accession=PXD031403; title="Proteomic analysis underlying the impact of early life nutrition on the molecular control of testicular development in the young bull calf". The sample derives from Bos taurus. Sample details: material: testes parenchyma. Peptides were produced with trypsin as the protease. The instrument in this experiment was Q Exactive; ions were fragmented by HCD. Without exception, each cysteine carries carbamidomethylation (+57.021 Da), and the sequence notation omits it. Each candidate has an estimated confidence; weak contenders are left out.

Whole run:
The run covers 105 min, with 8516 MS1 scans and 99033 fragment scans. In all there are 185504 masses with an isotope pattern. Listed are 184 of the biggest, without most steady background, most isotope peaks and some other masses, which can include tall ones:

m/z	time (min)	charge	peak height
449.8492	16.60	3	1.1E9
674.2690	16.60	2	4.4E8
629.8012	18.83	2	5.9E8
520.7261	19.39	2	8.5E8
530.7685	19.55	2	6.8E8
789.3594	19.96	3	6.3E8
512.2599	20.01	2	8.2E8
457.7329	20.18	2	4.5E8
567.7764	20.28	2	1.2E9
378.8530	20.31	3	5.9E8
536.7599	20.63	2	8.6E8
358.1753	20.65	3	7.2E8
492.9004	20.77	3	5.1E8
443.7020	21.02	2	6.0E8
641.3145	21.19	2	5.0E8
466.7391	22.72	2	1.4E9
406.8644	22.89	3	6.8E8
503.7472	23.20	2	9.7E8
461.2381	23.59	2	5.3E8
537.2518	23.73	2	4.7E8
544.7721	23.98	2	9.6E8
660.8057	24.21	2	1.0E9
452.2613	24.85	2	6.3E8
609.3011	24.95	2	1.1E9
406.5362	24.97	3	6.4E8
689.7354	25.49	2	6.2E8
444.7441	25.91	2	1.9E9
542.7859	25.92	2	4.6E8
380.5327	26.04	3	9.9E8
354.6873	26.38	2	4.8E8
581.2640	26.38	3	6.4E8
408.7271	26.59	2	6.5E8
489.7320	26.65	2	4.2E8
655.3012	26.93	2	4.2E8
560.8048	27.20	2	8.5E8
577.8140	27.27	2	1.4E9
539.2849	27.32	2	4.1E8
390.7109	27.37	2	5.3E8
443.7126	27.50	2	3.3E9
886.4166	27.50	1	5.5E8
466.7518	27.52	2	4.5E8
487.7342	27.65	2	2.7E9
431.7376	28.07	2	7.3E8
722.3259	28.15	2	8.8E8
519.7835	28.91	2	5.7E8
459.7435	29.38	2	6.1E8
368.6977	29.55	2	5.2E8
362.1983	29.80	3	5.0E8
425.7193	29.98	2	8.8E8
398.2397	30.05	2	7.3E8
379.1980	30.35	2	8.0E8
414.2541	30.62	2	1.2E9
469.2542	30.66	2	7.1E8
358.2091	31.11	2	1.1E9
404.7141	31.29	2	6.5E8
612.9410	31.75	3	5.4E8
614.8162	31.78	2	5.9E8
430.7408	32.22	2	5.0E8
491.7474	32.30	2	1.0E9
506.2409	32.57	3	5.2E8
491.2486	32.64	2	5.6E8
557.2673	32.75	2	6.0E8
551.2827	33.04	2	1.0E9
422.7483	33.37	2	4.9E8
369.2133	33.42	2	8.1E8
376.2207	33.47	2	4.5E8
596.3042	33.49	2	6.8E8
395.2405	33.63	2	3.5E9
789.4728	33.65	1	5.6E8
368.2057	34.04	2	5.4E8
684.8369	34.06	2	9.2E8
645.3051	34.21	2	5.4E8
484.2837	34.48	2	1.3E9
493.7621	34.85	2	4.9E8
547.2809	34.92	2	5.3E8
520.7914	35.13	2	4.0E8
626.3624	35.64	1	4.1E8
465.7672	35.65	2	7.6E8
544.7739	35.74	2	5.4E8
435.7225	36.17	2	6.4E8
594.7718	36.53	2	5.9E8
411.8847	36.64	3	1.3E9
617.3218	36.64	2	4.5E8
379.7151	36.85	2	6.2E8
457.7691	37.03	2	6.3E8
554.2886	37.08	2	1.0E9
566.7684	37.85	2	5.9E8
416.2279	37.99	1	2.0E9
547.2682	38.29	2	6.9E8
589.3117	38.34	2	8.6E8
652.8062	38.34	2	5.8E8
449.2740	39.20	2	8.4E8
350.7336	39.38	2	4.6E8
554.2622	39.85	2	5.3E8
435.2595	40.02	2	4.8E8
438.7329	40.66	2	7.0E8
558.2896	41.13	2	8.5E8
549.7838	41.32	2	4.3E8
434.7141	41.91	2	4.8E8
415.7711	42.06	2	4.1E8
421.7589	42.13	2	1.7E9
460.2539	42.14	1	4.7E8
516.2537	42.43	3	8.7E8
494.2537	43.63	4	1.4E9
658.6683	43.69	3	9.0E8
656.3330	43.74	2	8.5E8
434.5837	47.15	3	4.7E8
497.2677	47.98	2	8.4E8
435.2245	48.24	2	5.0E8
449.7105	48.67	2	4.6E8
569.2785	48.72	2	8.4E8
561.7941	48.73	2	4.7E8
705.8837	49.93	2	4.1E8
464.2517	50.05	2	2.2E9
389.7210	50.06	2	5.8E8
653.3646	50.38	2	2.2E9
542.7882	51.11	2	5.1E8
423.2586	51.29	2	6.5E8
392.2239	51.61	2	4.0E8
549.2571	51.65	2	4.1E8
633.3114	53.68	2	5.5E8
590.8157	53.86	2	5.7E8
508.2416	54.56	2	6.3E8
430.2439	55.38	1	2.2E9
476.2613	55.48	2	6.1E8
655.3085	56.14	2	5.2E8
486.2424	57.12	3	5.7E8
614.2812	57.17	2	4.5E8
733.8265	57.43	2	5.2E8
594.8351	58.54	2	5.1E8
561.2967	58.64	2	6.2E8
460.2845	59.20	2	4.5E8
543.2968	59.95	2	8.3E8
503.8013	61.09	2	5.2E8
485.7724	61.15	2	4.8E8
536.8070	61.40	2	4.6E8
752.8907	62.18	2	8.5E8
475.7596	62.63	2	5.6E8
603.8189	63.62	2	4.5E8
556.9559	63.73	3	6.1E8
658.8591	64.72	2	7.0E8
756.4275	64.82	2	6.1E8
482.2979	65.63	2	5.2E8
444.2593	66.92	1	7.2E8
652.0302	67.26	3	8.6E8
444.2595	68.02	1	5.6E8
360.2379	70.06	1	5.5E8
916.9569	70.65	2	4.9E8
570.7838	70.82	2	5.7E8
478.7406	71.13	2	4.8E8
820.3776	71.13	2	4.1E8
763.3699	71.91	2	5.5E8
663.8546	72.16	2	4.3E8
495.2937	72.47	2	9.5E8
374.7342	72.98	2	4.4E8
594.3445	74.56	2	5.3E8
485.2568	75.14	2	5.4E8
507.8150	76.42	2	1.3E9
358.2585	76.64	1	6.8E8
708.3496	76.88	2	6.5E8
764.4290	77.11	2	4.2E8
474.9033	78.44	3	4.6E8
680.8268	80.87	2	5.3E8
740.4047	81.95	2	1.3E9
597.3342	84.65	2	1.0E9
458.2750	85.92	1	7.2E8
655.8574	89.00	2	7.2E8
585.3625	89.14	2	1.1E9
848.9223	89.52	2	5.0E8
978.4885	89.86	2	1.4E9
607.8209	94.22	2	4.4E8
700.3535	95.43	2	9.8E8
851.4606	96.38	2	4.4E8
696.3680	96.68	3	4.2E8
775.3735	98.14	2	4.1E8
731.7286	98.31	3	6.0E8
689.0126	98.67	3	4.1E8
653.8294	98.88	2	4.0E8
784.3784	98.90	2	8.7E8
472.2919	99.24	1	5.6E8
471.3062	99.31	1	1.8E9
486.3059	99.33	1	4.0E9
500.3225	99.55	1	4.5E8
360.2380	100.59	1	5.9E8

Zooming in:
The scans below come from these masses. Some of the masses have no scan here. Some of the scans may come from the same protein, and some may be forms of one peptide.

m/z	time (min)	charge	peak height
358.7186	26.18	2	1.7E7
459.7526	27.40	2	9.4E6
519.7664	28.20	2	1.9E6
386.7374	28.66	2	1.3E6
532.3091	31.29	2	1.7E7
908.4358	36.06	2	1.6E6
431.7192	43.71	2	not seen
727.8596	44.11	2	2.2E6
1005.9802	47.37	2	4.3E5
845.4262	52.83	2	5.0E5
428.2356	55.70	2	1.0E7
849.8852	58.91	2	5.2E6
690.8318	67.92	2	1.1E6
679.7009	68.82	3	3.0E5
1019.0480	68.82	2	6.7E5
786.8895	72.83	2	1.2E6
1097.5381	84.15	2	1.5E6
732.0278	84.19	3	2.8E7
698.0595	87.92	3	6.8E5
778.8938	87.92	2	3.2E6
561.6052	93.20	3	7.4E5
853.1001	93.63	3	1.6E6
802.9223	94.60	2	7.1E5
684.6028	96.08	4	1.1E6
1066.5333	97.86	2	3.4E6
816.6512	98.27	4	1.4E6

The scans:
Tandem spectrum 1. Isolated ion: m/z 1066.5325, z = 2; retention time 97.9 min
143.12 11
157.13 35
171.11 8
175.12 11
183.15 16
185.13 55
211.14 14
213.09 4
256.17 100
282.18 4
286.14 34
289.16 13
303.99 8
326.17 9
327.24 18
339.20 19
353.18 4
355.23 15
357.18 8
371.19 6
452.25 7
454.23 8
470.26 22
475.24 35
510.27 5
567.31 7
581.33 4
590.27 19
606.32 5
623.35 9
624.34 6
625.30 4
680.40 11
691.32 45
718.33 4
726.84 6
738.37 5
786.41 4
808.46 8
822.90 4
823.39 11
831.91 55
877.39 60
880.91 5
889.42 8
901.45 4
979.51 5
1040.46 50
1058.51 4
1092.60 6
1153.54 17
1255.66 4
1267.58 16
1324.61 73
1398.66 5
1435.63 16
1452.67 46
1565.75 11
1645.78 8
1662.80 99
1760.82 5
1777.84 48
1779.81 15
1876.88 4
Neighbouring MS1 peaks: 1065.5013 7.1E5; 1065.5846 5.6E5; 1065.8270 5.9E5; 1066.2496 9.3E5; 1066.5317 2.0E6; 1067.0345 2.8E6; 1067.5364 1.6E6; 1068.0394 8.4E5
Candidates, best first:
* AIAVDPIQGNLYWTDWNR, 0.99
Explained peaks: int(AV-CO) (143.12) | a2 (157.13) | int(AV) (171.11) | y1 (175.12) | int(PI-CO) (183.15) | b2 (185.13) | int(PI) (211.14) | int(DP) (213.09) | b3 (256.17) | int(AVD) (286.14) | y2 (289.16) | int(DPI) (326.17) | a4 (327.24) | int(PIQ) (339.20) | b4 (355.23) | b5-H2O (452.25) | int(DPIQ) (454.23) | b5 (470.26) | y3 (475.24) | b6 (567.31) | y4 (590.27) | int(PIQGNL) (623.35) | b7 (680.40) | y5 (691.32) | y11-NH3^2+ (718.33) | y11^2+ (726.84) | b8 (808.46) | y13-H2O^2+ (822.90) | y13-NH3^2+ (823.39) | y13^2+ (831.91) | y6 (877.39) | y14-NH3^2+ (880.91) | y14^2+ (889.42) | y7 (1040.46) | b11 (1092.60) | y8 (1153.54) | b12 (1255.66) | y9 (1267.58) | y10 (1324.61) | y11-NH3 (1435.63) | y11 (1452.67) | y12 (1565.75) | y13-NH3 (1645.78) | y13 (1662.80) | y14 (1777.84) | y15 (1876.88)

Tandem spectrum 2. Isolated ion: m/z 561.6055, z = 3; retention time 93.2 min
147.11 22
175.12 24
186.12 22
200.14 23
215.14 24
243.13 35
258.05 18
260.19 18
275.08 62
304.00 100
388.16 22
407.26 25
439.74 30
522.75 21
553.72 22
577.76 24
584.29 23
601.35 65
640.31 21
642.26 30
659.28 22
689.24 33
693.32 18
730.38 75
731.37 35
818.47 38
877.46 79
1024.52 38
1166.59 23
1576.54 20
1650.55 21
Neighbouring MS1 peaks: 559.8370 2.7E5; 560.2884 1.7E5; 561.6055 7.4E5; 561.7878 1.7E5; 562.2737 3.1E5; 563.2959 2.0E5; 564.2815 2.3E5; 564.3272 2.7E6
Candidates, best first:
* CNLEAAFFEGHFLK, 0.99
Explained peaks: y1 (147.11) | int(LE-CO) (215.14) | int(LE) (243.13) | b2-NH3 (258.05) | y2 (260.19) | b2 (275.08) | b3 (388.16) | y3 (407.26) | y5 (601.35) | b6-NH3 (642.26) | b6 (659.28) | y6 (730.38) | y7 (877.46) | y8 (1024.52) | y10 (1166.59)

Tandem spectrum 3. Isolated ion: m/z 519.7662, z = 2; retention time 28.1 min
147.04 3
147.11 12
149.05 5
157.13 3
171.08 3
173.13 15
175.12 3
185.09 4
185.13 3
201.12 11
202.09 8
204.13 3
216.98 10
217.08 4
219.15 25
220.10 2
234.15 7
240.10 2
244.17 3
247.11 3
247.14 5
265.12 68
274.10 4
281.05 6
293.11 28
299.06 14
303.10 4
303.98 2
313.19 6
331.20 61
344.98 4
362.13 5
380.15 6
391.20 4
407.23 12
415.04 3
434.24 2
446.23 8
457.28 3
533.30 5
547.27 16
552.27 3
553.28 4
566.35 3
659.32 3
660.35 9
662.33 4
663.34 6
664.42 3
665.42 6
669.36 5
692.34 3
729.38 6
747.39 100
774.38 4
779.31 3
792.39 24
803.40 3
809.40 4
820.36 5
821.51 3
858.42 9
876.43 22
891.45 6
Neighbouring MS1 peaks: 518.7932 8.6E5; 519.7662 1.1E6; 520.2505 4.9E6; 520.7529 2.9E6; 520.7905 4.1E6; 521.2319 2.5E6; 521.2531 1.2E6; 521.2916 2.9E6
Candidates, best first:
* FVEQQPYK, 0.99
Explained peaks: y1 (147.11) | a2 (219.15) | b2 (247.14) | y3 (407.23) | y5 (663.34) | y6-H2O (774.38) | y6 (792.39) | y7 (891.45)
Likely co-fragmented peptide: YESLTDPSK, charge 2, m/z 520.25; its peaks: y2 (234.15) | b2 (293.11) | y3 (331.20) | b3 (380.15) | y4 (446.23) | y5 (547.27) | y6 (660.35) | y7 (747.39) | y8 (876.43)

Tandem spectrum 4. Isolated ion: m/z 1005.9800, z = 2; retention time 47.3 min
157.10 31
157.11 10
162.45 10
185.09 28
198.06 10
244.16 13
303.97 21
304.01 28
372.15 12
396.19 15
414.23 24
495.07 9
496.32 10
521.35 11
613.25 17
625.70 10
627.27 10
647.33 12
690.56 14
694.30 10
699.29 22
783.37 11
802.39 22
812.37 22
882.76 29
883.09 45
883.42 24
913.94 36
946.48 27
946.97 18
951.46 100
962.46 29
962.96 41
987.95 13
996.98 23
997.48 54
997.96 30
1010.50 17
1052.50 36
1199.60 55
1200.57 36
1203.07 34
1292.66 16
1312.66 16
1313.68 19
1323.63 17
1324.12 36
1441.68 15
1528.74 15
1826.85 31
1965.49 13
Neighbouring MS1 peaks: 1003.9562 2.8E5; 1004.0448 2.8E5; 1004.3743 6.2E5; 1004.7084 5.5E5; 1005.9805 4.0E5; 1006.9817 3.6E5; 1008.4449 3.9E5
Candidates, best first:
* SPPNSSEIFTPAHEENVR, 0.99
Explained peaks: a2 (157.10) | b2 (185.09) | b4 (396.19) | b7 (699.29) | y6 (783.37) | b8 (812.37) | y16^2+ (913.94) | y8 (951.46) | y17^2+ (962.46) | y17^2+ iso1 (962.96) | precursor-H2O^2+ (996.98) | precursor-NH3^2+ (997.48) | y9 (1052.50) | y10 (1199.60) | y11 (1312.66) | y12 (1441.68) | y13 (1528.74) | y16 (1826.85)

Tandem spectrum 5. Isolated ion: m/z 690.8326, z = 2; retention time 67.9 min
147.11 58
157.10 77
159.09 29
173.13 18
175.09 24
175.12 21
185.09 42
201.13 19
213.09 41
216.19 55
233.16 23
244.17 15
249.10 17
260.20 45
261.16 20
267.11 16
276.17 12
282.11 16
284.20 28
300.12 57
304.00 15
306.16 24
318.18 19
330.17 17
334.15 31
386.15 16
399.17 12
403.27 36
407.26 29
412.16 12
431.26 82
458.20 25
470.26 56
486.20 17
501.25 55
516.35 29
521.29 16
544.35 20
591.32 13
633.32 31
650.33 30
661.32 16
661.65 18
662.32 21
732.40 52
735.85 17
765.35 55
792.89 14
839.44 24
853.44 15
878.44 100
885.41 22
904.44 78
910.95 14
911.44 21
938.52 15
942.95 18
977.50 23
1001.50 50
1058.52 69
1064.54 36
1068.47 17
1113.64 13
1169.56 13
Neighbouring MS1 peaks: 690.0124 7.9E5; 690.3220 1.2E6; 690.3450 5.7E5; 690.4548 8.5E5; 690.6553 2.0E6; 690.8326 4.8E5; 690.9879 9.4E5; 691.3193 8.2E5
Candidates, best first:
* VGCSVLDEAFQR, 0.99
Explained peaks: b2 (157.10) | y1 (175.12) | b4-H2O (386.15) | y4 (521.29) | y5 (650.33) | y6 (765.35) | y7 (878.44) | y8 (977.50) | y9 (1064.54)

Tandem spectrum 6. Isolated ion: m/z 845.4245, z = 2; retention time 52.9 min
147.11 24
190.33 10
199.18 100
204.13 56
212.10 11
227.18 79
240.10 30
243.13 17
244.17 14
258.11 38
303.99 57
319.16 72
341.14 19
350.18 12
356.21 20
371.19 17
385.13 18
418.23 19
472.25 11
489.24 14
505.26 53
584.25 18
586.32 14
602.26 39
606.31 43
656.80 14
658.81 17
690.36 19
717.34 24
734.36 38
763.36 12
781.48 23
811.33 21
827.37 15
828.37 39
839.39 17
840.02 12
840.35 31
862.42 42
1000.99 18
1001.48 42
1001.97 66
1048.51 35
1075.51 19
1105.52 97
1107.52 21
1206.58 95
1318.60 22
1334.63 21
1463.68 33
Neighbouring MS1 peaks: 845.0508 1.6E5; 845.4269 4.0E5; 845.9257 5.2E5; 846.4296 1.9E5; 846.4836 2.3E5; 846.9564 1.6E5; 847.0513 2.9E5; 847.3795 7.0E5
Candidates, best first:
* LLEQTGWQQTSVDGK, 0.99
Explained peaks: y1 (147.11) | a2 (199.18) | y2 (204.13) | b2 (227.18) | int(EQ-H2O) (240.10) | int(LE) (243.13) | int(EQ) (258.11) | y3 (319.16) | b3 (356.21) | int(LEQ) (371.19) | y4 (418.23) | y5 (505.26) | y6 (606.31) | y12-H2O^2+ (658.81) | y7-NH3 (717.34) | y7 (734.36) | y8 (862.42) | y9 (1048.51) | y10 (1105.52) | y11 (1206.58) | y12 (1334.63) | y13 (1463.68)

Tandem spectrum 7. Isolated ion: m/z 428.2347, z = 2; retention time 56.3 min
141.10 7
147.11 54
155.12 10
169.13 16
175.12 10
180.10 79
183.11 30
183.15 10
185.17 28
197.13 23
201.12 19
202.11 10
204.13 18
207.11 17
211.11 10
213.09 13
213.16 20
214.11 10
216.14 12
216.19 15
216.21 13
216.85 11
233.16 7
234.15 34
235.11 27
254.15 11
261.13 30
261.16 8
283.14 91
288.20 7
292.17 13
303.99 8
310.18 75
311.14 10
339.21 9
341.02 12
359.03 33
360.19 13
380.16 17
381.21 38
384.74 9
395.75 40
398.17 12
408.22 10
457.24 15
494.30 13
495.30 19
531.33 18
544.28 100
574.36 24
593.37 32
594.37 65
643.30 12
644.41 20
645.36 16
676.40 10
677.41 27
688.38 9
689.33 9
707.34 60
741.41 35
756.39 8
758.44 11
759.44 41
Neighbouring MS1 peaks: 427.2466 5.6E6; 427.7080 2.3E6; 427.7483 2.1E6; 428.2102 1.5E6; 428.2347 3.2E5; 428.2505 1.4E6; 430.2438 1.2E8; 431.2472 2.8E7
Candidates, best first:
* VLDFAYK, 0.95
Explained peaks: y1 (147.11) | a2 (185.17) | b2 (213.16) | y2-H2O (292.17) | y2 (310.18) | y3 (381.21) | b4-H2O (457.24) | y5 (643.30) | y6 (756.39)

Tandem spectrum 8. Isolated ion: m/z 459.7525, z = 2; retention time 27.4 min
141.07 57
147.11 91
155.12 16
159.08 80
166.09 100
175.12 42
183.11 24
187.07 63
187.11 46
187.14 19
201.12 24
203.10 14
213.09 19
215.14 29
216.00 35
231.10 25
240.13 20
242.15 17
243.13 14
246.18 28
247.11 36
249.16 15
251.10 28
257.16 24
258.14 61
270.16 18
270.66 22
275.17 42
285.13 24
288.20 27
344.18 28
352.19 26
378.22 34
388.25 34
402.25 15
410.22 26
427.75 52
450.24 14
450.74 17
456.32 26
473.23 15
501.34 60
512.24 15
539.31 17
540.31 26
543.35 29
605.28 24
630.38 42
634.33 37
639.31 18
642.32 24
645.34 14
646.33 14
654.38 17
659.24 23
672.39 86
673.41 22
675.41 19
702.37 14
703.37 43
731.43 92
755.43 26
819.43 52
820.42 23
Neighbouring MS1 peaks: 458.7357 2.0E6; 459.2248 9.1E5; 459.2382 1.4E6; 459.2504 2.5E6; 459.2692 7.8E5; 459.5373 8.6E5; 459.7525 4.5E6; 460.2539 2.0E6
Candidates, best first:
* VM[Oxidation]ESPIVK, 0.99
Explained peaks: y1 (147.11) | b2-CH4SO (183.11) | y2 (246.18) | b2 (247.11) | y7-CH4SO^2+ (378.22) | y7^2+ (410.22) | precursor-CH4SO^2+ (427.75) | y4 (456.32) | y5 (543.35) | y6-H2O (654.38) | y6 (672.39) | y7-CH4SO (755.43) | y7 (819.43)

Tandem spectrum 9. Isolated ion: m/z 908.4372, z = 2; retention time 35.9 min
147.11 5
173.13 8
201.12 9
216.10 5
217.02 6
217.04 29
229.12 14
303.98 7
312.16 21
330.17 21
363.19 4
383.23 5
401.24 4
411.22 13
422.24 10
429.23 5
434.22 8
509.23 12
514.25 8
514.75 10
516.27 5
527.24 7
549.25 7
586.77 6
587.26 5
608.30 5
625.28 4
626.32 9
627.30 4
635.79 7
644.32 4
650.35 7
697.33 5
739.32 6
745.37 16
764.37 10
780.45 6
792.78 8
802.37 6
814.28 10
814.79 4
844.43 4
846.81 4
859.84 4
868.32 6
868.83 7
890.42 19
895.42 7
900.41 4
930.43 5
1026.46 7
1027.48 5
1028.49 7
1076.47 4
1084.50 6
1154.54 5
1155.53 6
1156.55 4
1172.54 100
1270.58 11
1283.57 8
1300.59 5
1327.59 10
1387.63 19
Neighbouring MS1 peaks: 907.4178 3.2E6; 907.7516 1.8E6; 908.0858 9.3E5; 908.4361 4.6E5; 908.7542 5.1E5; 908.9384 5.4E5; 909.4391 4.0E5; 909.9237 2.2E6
Candidates, best first:
* VETVSQPSENPVDATDK, 0.99
Explained peaks: y1 (147.11) | a2 (201.12) | int(SQ) (216.10) | b2 (229.12) | b3-H2O (312.16) | b3 (330.17) | y3 (363.19) | a4 (401.24) | b4-H2O (411.22) | b4 (429.23) | y4 (434.22) | b5 (516.27) | y5 (549.25) | y11^2+ (586.77) | b6-H2O (626.32) | b6-NH3 (627.30) | b6 (644.32) | y7 (745.37) | y11-H2O (1154.54) | y11-NH3 (1155.53) | y11 (1172.54) | y12-NH3 (1283.57) | y12 (1300.59) | y13 (1387.63)

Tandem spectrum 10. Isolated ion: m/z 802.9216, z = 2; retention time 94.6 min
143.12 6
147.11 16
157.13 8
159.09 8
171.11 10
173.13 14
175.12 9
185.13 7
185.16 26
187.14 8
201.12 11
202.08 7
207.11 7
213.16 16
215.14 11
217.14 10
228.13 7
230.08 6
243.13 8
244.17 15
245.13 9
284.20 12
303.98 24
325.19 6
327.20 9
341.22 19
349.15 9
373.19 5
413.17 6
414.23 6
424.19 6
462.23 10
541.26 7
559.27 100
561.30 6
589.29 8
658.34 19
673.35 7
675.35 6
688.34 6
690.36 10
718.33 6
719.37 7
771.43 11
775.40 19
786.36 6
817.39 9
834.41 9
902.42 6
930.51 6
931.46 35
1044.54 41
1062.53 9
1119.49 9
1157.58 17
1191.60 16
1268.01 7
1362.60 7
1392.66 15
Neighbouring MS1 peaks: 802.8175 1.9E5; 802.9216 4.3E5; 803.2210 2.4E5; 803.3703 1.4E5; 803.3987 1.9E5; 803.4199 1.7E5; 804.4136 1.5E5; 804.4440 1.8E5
Candidates, best first:
* IVNSFLCLVPDEAK, 0.99
Explained peaks: y1 (147.11) | a2 (185.16) | y2-NH3 (201.12) | int(NS) (202.08) | b2 (213.16) | b3 (327.20) | int(NSF) (349.15) | int(CLV) (373.19) | int(PDEA) (413.17) | b4 (414.23) | y5-H2O (541.26) | y5 (559.27) | b5 (561.30) | y6 (658.34) | y12-NH3^2+ (688.34) | y7 (771.43) | b7-NH3 (817.39) | b7 (834.41) | y8 (931.46) | y9 (1044.54) | y10 (1191.60) | y12 (1392.66)

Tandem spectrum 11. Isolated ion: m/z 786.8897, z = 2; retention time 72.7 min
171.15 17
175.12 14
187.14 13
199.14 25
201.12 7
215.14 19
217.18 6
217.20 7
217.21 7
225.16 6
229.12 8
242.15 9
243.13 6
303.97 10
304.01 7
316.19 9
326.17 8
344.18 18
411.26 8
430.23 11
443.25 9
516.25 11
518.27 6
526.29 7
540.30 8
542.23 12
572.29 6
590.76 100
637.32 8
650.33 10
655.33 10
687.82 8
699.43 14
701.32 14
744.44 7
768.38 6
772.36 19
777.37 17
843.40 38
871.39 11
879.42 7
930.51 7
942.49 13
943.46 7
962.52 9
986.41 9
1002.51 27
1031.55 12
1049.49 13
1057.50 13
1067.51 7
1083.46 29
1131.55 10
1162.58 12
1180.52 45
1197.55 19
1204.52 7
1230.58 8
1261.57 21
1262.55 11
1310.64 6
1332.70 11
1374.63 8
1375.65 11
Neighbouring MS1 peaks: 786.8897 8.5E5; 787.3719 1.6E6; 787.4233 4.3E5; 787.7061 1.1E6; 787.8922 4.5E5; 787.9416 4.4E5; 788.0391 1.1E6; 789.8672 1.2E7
Candidates, best first:
* VVIGM[Oxidation]DVAASEFYR, 0.99
Explained peaks: a2 (171.15) | y1 (175.12) | b2 (199.14) | int(VAA) (242.15) | y12^2+ (687.82) | y5 (701.32) | y6 (772.36) | y7 (843.40) | y9 (1057.50) | y11-CH4SO (1197.55) | y10 (1204.52) | y11 (1261.57) | y12-CH4SO (1310.64) | y12 (1374.63)
Likely co-fragmented peptide: LDGNHITQTSLPPDMYECLR, charge 3, m/z 787.37; its peaks: b2 (229.12) | b6 (650.33) | y7 (986.41) | b10 (1067.51) | y8 (1083.46)

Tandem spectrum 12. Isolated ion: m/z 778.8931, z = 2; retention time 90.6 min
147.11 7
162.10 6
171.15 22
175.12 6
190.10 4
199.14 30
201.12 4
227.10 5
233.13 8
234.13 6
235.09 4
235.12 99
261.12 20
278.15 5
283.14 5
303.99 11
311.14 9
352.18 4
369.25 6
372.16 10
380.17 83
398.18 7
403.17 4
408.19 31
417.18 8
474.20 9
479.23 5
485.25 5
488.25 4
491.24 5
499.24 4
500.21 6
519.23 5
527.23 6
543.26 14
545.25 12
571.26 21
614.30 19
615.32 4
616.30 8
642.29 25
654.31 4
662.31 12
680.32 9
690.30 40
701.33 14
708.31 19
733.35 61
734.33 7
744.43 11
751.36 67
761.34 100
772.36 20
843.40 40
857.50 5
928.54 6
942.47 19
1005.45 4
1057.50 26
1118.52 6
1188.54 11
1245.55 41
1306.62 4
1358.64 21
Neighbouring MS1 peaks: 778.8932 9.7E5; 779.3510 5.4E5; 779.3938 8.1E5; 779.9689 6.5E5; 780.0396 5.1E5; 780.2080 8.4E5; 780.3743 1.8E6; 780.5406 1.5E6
Relative to scan 11, the neutral mass is about 15.99 Da lighter. The peaks in common include that scan's b2, y1, y5, y6, y7 and y9. Shifted by that mass: that scan's y10 to 1188.54, y11 to 1245.55, y12 to 1358.64.
Candidates, best first:
* VVIGMDVAASEFYR, 0.99
Explained peaks: a2 (171.15) | y1 (175.12) | b2 (199.14) | b4 (369.25) | int(GMDV) (403.17) | int(IGMD) (417.18) | y3 (485.25) | y4 (614.30) | b6 (615.32) | y5 (701.33) | y6 (772.36) | y7 (843.40) | y8 (942.47) | y9 (1057.50) | y10 (1188.54) | y11 (1245.55) | y12 (1358.64)

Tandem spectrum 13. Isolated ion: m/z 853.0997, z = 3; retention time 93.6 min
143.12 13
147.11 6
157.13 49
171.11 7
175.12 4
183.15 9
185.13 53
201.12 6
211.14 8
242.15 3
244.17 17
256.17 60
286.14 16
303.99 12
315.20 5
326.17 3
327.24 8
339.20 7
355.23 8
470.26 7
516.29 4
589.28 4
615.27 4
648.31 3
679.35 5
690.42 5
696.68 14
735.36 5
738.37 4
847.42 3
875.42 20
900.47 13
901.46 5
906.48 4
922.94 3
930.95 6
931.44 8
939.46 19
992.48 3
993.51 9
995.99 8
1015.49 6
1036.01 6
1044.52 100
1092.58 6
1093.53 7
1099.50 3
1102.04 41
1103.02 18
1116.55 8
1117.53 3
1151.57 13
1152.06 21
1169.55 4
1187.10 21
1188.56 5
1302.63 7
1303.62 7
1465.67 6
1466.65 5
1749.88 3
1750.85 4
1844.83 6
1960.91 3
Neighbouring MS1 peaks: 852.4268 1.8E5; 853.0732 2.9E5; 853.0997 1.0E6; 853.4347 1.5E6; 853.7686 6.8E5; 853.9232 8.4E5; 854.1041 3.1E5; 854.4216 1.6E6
Relative to scan 1, this peptide measures about 425.23 Da heavier. The peaks in common include scan 1's b2, b3, b4 and b5. Shifted by that mass: scan 1's y3 to 900.47 (y7 here), y4 to 1015.49 (y8 here), y5 to 1116.55 (y9 here), y6 to 1302.63 (y10 here), y7 to 1465.67 (y11 here).
Candidates, best first:
* AIAVDPIQGNLYWTDWNREAPK, 0.99
Explained peaks: int(AV-CO) (143.12) | y1 (147.11) | a2 (157.13) | int(AV) (171.11) | int(PI-CO) (183.15) | b2 (185.13) | int(PI) (211.14) | int(IQ) (242.15) | y2 (244.17) | b3 (256.17) | int(AVD) (286.14) | y3 (315.20) | int(DPI) (326.17) | a4 (327.24) | int(PIQ) (339.20) | b4 (355.23) | b5 (470.26) | precursor-NH3^3+ (847.42) | y14^2+ (875.42) | y7 (900.47) | y15-NH3^2+ (930.95) | y15^2+ (939.46) | y16^2+ (995.99) | y8 (1015.49) | y17-NH3^2+ (1036.01) | y17^2+ (1044.52) | y18-NH3^2+ (1093.53) | y18^2+ (1102.04) | y9 (1116.55) | y19^2+ (1151.57) | y19^2+ iso1 (1152.06) | y20^2+ (1187.10) | y10 (1302.63) | y10 iso1 (1303.62) | y11 (1465.67)
Likely co-fragmented peptide: DLQEEVSNLYNNIR, charge 2, m/z 853.92; its peaks: y1 (175.12) | y4 (516.29) | y7 (906.48) | y8 (993.51) | y9 (1092.58)

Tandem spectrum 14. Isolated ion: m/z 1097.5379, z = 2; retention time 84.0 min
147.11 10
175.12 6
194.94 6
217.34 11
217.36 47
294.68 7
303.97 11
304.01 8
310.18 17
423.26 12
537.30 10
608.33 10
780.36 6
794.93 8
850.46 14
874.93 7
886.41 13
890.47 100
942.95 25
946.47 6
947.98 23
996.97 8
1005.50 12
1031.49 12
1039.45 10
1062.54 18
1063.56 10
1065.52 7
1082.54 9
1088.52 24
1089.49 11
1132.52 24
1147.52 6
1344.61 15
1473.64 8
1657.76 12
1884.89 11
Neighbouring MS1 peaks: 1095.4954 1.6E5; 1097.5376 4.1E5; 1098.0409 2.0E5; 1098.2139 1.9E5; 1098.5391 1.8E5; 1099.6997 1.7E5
Candidates, best first:
* SPDDPSRYITPDELANLYK, 0.99
Explained peaks: y1 (147.11) | y2 (310.18) | y3 (423.26) | y4 (537.30) | y5 (608.33) | y7 (850.46) | b16^2+ (886.41) | y15^2+ (890.47) | b17^2+ (942.95) | y16^2+ (947.98) | y17-NH3^2+ (996.97) | y17^2+ (1005.50) | b9 (1031.49) | y9 (1062.54) | precursor-H2O^2+ (1088.52) | b10 (1132.52) | b12 (1344.61) | b13 (1473.64) | b15 (1657.76) | b17 (1884.89)

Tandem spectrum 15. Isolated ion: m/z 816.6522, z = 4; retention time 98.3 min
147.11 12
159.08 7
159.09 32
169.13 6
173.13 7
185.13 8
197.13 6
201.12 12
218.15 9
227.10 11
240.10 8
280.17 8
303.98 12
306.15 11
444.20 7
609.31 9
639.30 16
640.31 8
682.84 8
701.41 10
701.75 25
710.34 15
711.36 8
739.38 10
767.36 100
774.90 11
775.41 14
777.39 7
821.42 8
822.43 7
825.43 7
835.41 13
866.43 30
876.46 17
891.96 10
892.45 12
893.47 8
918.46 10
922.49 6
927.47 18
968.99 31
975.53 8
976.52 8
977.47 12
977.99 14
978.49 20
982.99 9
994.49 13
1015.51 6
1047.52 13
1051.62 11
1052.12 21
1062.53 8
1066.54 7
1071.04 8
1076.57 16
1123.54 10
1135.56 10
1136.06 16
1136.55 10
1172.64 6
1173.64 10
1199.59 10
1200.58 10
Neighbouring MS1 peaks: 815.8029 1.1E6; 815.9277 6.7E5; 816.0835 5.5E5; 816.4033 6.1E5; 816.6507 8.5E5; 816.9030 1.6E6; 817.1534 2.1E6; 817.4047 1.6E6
Candidates, best first:
* TGFPLSGAHFTPTHAFLATWEQVGAYEEAK, 0.99
Explained peaks: y1 (147.11) | b2 (159.08) | immonium W (159.09) | int(LA) (185.13) | y2-NH3 (201.12) | y2 (218.15) | b3 (306.15) | y5 (639.30) | y6 (710.34) | y7 (767.36) | b16^2+ (835.41) | y8 (866.43) | b17^2+ (891.96) | b18-H2O^2+ (918.46) | b18^2+ (927.47) | b19-H2O^2+ (968.99) | y9-NH3 (977.47) | b19^2+ (977.99) | b19^2+ iso1 (978.49) | y9 (994.49) | b10 (1015.51) | b20^2+ (1071.04) | y10 (1123.54) | b21^2+ (1135.56) | b21^2+ iso1 (1136.06) | b22^2+ (1199.59)

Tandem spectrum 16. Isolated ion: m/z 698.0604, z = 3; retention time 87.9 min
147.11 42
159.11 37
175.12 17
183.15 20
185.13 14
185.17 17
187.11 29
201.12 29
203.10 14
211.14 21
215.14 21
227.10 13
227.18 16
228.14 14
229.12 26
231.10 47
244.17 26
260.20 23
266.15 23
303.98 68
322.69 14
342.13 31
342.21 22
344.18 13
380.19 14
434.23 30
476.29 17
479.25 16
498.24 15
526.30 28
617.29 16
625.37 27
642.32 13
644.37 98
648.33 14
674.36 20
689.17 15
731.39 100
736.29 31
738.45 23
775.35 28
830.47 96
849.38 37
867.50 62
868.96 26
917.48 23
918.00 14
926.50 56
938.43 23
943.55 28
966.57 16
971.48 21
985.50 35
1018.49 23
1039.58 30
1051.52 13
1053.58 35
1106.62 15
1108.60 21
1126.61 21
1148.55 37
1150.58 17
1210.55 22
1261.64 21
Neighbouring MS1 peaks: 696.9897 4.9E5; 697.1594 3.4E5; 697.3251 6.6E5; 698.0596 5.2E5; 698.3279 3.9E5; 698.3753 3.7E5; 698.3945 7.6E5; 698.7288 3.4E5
Candidates, best first:
* TELPRDTLLSVEIVHELK, 0.99
Explained peaks: y1 (147.11) | a2 (203.10) | b2 (231.10) | y2 (260.20) | b3 (344.18) | int(HEL) (380.19) | y4 (526.30) | y5 (625.37) | y6 (738.45) | y7 (867.50) | b8 (926.50) | y8 (966.57) | b9 (1039.58) | y9 (1053.58) | b10-H2O (1108.60) | b10 (1126.61)

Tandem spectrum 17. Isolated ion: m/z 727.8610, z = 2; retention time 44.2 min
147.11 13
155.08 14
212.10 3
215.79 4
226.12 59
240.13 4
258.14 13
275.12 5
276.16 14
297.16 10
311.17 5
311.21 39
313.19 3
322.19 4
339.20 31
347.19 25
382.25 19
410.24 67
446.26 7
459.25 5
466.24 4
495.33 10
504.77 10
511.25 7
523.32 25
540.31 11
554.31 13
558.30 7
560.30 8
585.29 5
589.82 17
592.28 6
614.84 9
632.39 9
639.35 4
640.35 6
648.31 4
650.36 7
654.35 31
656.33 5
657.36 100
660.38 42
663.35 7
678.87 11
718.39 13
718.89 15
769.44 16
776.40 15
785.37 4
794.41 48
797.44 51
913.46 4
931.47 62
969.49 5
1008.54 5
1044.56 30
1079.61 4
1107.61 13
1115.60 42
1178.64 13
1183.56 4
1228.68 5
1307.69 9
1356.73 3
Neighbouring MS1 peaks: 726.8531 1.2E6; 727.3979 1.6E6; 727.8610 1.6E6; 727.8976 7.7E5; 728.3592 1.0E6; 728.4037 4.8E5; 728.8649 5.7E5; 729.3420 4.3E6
Candidates, best first:
* ISAPDSDLASPEPR, 0.90
Explained peaks: y5 (585.29) | y11^2+ (592.28) | y6 (656.33) | b12 (1183.56)

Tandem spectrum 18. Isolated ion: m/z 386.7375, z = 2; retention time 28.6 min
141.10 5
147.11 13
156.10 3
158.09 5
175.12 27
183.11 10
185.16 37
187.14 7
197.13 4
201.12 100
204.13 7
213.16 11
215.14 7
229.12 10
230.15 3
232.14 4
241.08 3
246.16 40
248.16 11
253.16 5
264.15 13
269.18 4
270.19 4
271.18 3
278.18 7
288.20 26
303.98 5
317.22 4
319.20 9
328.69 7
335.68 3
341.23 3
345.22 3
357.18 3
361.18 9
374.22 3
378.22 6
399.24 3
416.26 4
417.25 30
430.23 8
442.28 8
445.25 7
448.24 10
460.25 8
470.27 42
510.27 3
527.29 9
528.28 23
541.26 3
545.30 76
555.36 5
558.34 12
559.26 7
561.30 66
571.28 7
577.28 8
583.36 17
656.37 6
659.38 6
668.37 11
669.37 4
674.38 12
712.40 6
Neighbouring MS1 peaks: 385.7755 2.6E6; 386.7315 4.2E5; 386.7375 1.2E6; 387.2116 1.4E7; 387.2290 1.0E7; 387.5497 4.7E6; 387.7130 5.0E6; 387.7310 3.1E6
Candidates, best first:
* LTIAQAR, 0.90
Explained peaks: y1-NH3 (158.09) | y1 (175.12) | a2 (187.14) | b2-H2O (197.13) | b2 (215.14) | y2 (246.16) | y3-NH3 (357.18) | y3 (374.22) | precursor-NH3^2+ (378.22) | y4 (445.25) | y5 (558.34) | y6 (659.38)

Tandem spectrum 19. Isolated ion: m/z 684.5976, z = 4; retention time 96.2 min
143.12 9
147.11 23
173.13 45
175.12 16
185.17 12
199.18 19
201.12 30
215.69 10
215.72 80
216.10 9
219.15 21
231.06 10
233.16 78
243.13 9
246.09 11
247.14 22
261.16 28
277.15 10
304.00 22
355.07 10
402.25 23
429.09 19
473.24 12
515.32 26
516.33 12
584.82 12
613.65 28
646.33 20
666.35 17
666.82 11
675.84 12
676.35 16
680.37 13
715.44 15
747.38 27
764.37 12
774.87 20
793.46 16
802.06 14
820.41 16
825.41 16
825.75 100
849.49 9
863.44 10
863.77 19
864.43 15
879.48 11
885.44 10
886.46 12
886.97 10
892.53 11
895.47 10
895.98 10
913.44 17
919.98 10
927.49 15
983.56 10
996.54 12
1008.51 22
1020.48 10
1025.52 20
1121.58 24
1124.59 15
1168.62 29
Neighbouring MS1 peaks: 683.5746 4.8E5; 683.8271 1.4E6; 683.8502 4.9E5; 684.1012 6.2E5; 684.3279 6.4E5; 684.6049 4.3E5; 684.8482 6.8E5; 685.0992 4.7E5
Candidates, best first:
* FLALLREEGASPLDYDHELFSNAK, 0.90
Explained peaks: y1 (147.11) | y2-NH3 (201.12) | int(GAS) (216.10) | a2 (233.16) | b2 (261.16) | y8^2+ (473.24) | y20^3+ (764.37) | y13^2+ (774.87) | b21^3+ (802.06) | y22^3+ (825.75) | y23^3+ (863.44) | b23^3+ (863.77) | b18-NH3^2+ (1020.48)

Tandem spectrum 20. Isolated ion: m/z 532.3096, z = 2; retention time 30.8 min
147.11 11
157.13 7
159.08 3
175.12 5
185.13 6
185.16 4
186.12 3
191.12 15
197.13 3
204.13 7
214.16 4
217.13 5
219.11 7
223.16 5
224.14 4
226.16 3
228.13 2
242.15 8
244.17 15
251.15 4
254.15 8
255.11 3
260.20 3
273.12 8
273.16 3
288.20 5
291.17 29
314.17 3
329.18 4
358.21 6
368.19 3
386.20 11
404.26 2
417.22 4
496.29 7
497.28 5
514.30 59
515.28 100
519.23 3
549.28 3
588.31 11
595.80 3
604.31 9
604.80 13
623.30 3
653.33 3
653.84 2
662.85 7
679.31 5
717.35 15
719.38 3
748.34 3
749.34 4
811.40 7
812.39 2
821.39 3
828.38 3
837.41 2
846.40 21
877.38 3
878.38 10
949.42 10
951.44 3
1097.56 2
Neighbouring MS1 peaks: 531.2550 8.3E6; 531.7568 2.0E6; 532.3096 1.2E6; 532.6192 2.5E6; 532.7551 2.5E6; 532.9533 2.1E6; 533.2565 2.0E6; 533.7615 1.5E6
Candidates, best first: no confident match

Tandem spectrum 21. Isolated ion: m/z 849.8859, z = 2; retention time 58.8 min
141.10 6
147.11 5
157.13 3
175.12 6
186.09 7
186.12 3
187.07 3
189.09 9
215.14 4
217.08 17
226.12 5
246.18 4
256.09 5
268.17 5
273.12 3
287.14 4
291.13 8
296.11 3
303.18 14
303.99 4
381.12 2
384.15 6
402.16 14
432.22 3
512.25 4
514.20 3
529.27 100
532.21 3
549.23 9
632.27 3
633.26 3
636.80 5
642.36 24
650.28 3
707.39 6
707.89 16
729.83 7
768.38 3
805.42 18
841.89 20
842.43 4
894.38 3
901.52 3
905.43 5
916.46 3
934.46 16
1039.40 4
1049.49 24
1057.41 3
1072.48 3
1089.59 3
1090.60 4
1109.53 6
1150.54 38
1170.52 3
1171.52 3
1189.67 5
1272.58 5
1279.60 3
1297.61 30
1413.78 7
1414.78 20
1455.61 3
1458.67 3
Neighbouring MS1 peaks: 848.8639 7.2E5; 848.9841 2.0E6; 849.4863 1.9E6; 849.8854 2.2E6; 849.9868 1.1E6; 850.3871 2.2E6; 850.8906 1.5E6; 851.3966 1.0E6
Candidates, best first:
* DTGQFTDEYLPEQR, 0.99
Explained peaks: y1 (175.12) | int(GQ) (186.09) | a2 (189.09) | b2 (217.08) | b3-H2O (256.09) | int(TGQ) (287.14) | y2 (303.18) | b4-H2O (384.15) | b4 (402.16) | y3 (432.22) | y4-NH3 (512.25) | y4 (529.27) | b5-NH3 (532.21) | b5 (549.23) | b6-H2O (632.27) | y5 (642.36) | b6 (650.28) | y6 (805.42) | y7-H2O (916.46) | y7 (934.46) | b9-H2O (1039.40) | y8 (1049.49) | b9 (1057.41) | y9 (1150.54) | y10-H2O (1279.60) | y10 (1297.61)

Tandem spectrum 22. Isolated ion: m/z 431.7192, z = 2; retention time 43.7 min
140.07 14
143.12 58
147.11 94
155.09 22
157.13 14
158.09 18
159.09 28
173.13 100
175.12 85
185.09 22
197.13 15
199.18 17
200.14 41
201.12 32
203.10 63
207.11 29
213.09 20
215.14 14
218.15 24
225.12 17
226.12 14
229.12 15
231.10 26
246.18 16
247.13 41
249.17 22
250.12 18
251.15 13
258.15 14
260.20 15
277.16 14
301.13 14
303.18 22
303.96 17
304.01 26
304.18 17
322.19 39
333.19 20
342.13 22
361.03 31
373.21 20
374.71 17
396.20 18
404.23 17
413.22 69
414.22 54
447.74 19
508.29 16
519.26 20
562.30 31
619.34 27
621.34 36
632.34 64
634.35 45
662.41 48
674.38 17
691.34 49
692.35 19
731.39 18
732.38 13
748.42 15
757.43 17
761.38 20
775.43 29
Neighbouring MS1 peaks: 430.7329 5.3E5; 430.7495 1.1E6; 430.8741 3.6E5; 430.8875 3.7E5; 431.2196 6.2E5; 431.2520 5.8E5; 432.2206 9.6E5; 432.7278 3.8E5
Candidates, best first:
* TELDAWK, 0.99
Explained peaks: y1 (147.11) | immonium W (159.09) | a2 (203.10) | b2-H2O (213.09) | b2 (231.10) | y2 (333.19) | y3 (404.23) | y4 (519.26) | y5 (632.34) | y6 (761.38)

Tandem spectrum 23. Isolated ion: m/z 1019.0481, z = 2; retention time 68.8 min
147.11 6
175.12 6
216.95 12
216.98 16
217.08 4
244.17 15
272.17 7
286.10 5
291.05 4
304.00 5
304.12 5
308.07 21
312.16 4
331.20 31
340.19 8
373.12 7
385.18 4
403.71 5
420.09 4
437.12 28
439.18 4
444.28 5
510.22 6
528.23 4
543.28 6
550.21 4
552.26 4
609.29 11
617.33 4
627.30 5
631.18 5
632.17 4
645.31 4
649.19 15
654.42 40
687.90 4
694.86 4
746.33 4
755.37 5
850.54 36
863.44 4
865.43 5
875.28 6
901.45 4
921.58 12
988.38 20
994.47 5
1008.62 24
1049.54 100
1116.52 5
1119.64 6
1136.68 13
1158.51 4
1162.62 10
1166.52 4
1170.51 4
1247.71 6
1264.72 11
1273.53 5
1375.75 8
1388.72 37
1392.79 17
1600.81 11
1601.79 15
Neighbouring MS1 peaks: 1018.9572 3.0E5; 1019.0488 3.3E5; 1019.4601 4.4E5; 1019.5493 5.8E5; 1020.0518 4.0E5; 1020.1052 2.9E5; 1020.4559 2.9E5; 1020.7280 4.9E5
Candidates, best first:
* ELSESVQQQSAPVPLISPK, 0.99
Explained peaks: y1 (147.11) | y2 (244.17) | int(SES-H2O) (286.10) | int(SES) (304.12) | b3-H2O (312.16) | y3 (331.20) | y4 (444.28) | b5-H2O (528.23) | b6-H2O (627.30) | b6 (645.31) | y6 (654.42) | y13-H2O^2+ (687.90) | b7-H2O (755.37) | y8 (850.54) | y9 (921.58) | y10 (1008.62) | b10 (1116.52) | y11-NH3 (1119.64) | y11 (1136.68) | b11-NH3 (1170.51) | y12-NH3 (1247.71) | y12 (1264.72) | y13-NH3 (1375.75) | y13 (1392.79)

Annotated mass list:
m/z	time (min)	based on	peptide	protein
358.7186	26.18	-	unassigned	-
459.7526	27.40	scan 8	VM[Oxidation]ESPIVK	SCAF11
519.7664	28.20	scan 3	FVEQQPYK	SCAF11
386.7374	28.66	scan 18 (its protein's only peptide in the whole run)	LTIAQAR	PCYT1B (rests on one peptide)
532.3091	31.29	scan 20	unassigned	-
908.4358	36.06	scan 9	VETVSQPSENPVDATDK	SCAF11
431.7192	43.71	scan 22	TELDAWK	VWA8
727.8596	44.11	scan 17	ISAPDSDLASPEPR	NID2
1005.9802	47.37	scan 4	SPPNSSEIFTPAHEENVR	MCRIP1
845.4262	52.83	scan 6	LLEQTGWQQTSVDGK	IRF1
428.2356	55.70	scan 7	VLDFAYK	ME3
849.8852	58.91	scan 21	DTGQFTDEYLPEQR	NID2
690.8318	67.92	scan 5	VGCSVLDEAFQR	HEXA
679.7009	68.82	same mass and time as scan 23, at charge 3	ELSESVQQQSAPVPLISPK	ZMYND8
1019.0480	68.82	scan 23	ELSESVQQQSAPVPLISPK	ZMYND8
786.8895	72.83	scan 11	VVIGM[Oxidation]DVAASEFYR	ENO1 (or a close relative)
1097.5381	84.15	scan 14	SPDDPSRYITPDELANLYK	ENO1
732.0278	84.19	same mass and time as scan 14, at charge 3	SPDDPSRYITPDELANLYK	ENO1
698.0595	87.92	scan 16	TELPRDTLLSVEIVHELK	CMTR1
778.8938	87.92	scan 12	VVIGMDVAASEFYR	ENO1 (or a close relative)
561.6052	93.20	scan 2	CNLEAAFFEGHFLK	FHIP2A
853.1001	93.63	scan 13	AIAVDPIQGNLYWTDWNREAPK	NID2
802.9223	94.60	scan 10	IVNSFLCLVPDEAK	FHIP2A
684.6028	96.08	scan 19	FLALLREEGASPLDYDHELFSNAK	NSF
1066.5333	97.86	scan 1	AIAVDPIQGNLYWTDWNR	NID2
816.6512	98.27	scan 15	TGFPLSGAHFTPTHAFLATWEQVGAYEEAK	NID2

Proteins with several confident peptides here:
- Scans 1, 13, 15, 17 and 21: 5 peptides of Nidogen-2 (NID2, A7E306). These scans cover residues 142-171, 352-365, 1164-1185 and 1275-1288 of its 1305 residues.
- Scans 2 and 10: 2 peptides of FHF complex subunit HOOK interacting protein 2A (FHIP2A, A0JNG7). These scans cover residues 568-581 and 624-637 of its 765 residues.
- Scans 3, 8 and 9: 3 peptides of SR-related CTD associated factor 11 (SCAF11, F1N2H2). These scans cover residues 580-587, 762-778 and 1108-1115 of its 1453 residues.
- Scans 11, 12 and 14: 2 peptides of Alpha-enolase (ENO1, Q9XSJ4). These scans cover residues 240-253 and 263-281 of its 434 residues. 1 of the peptides could also come from a close relative.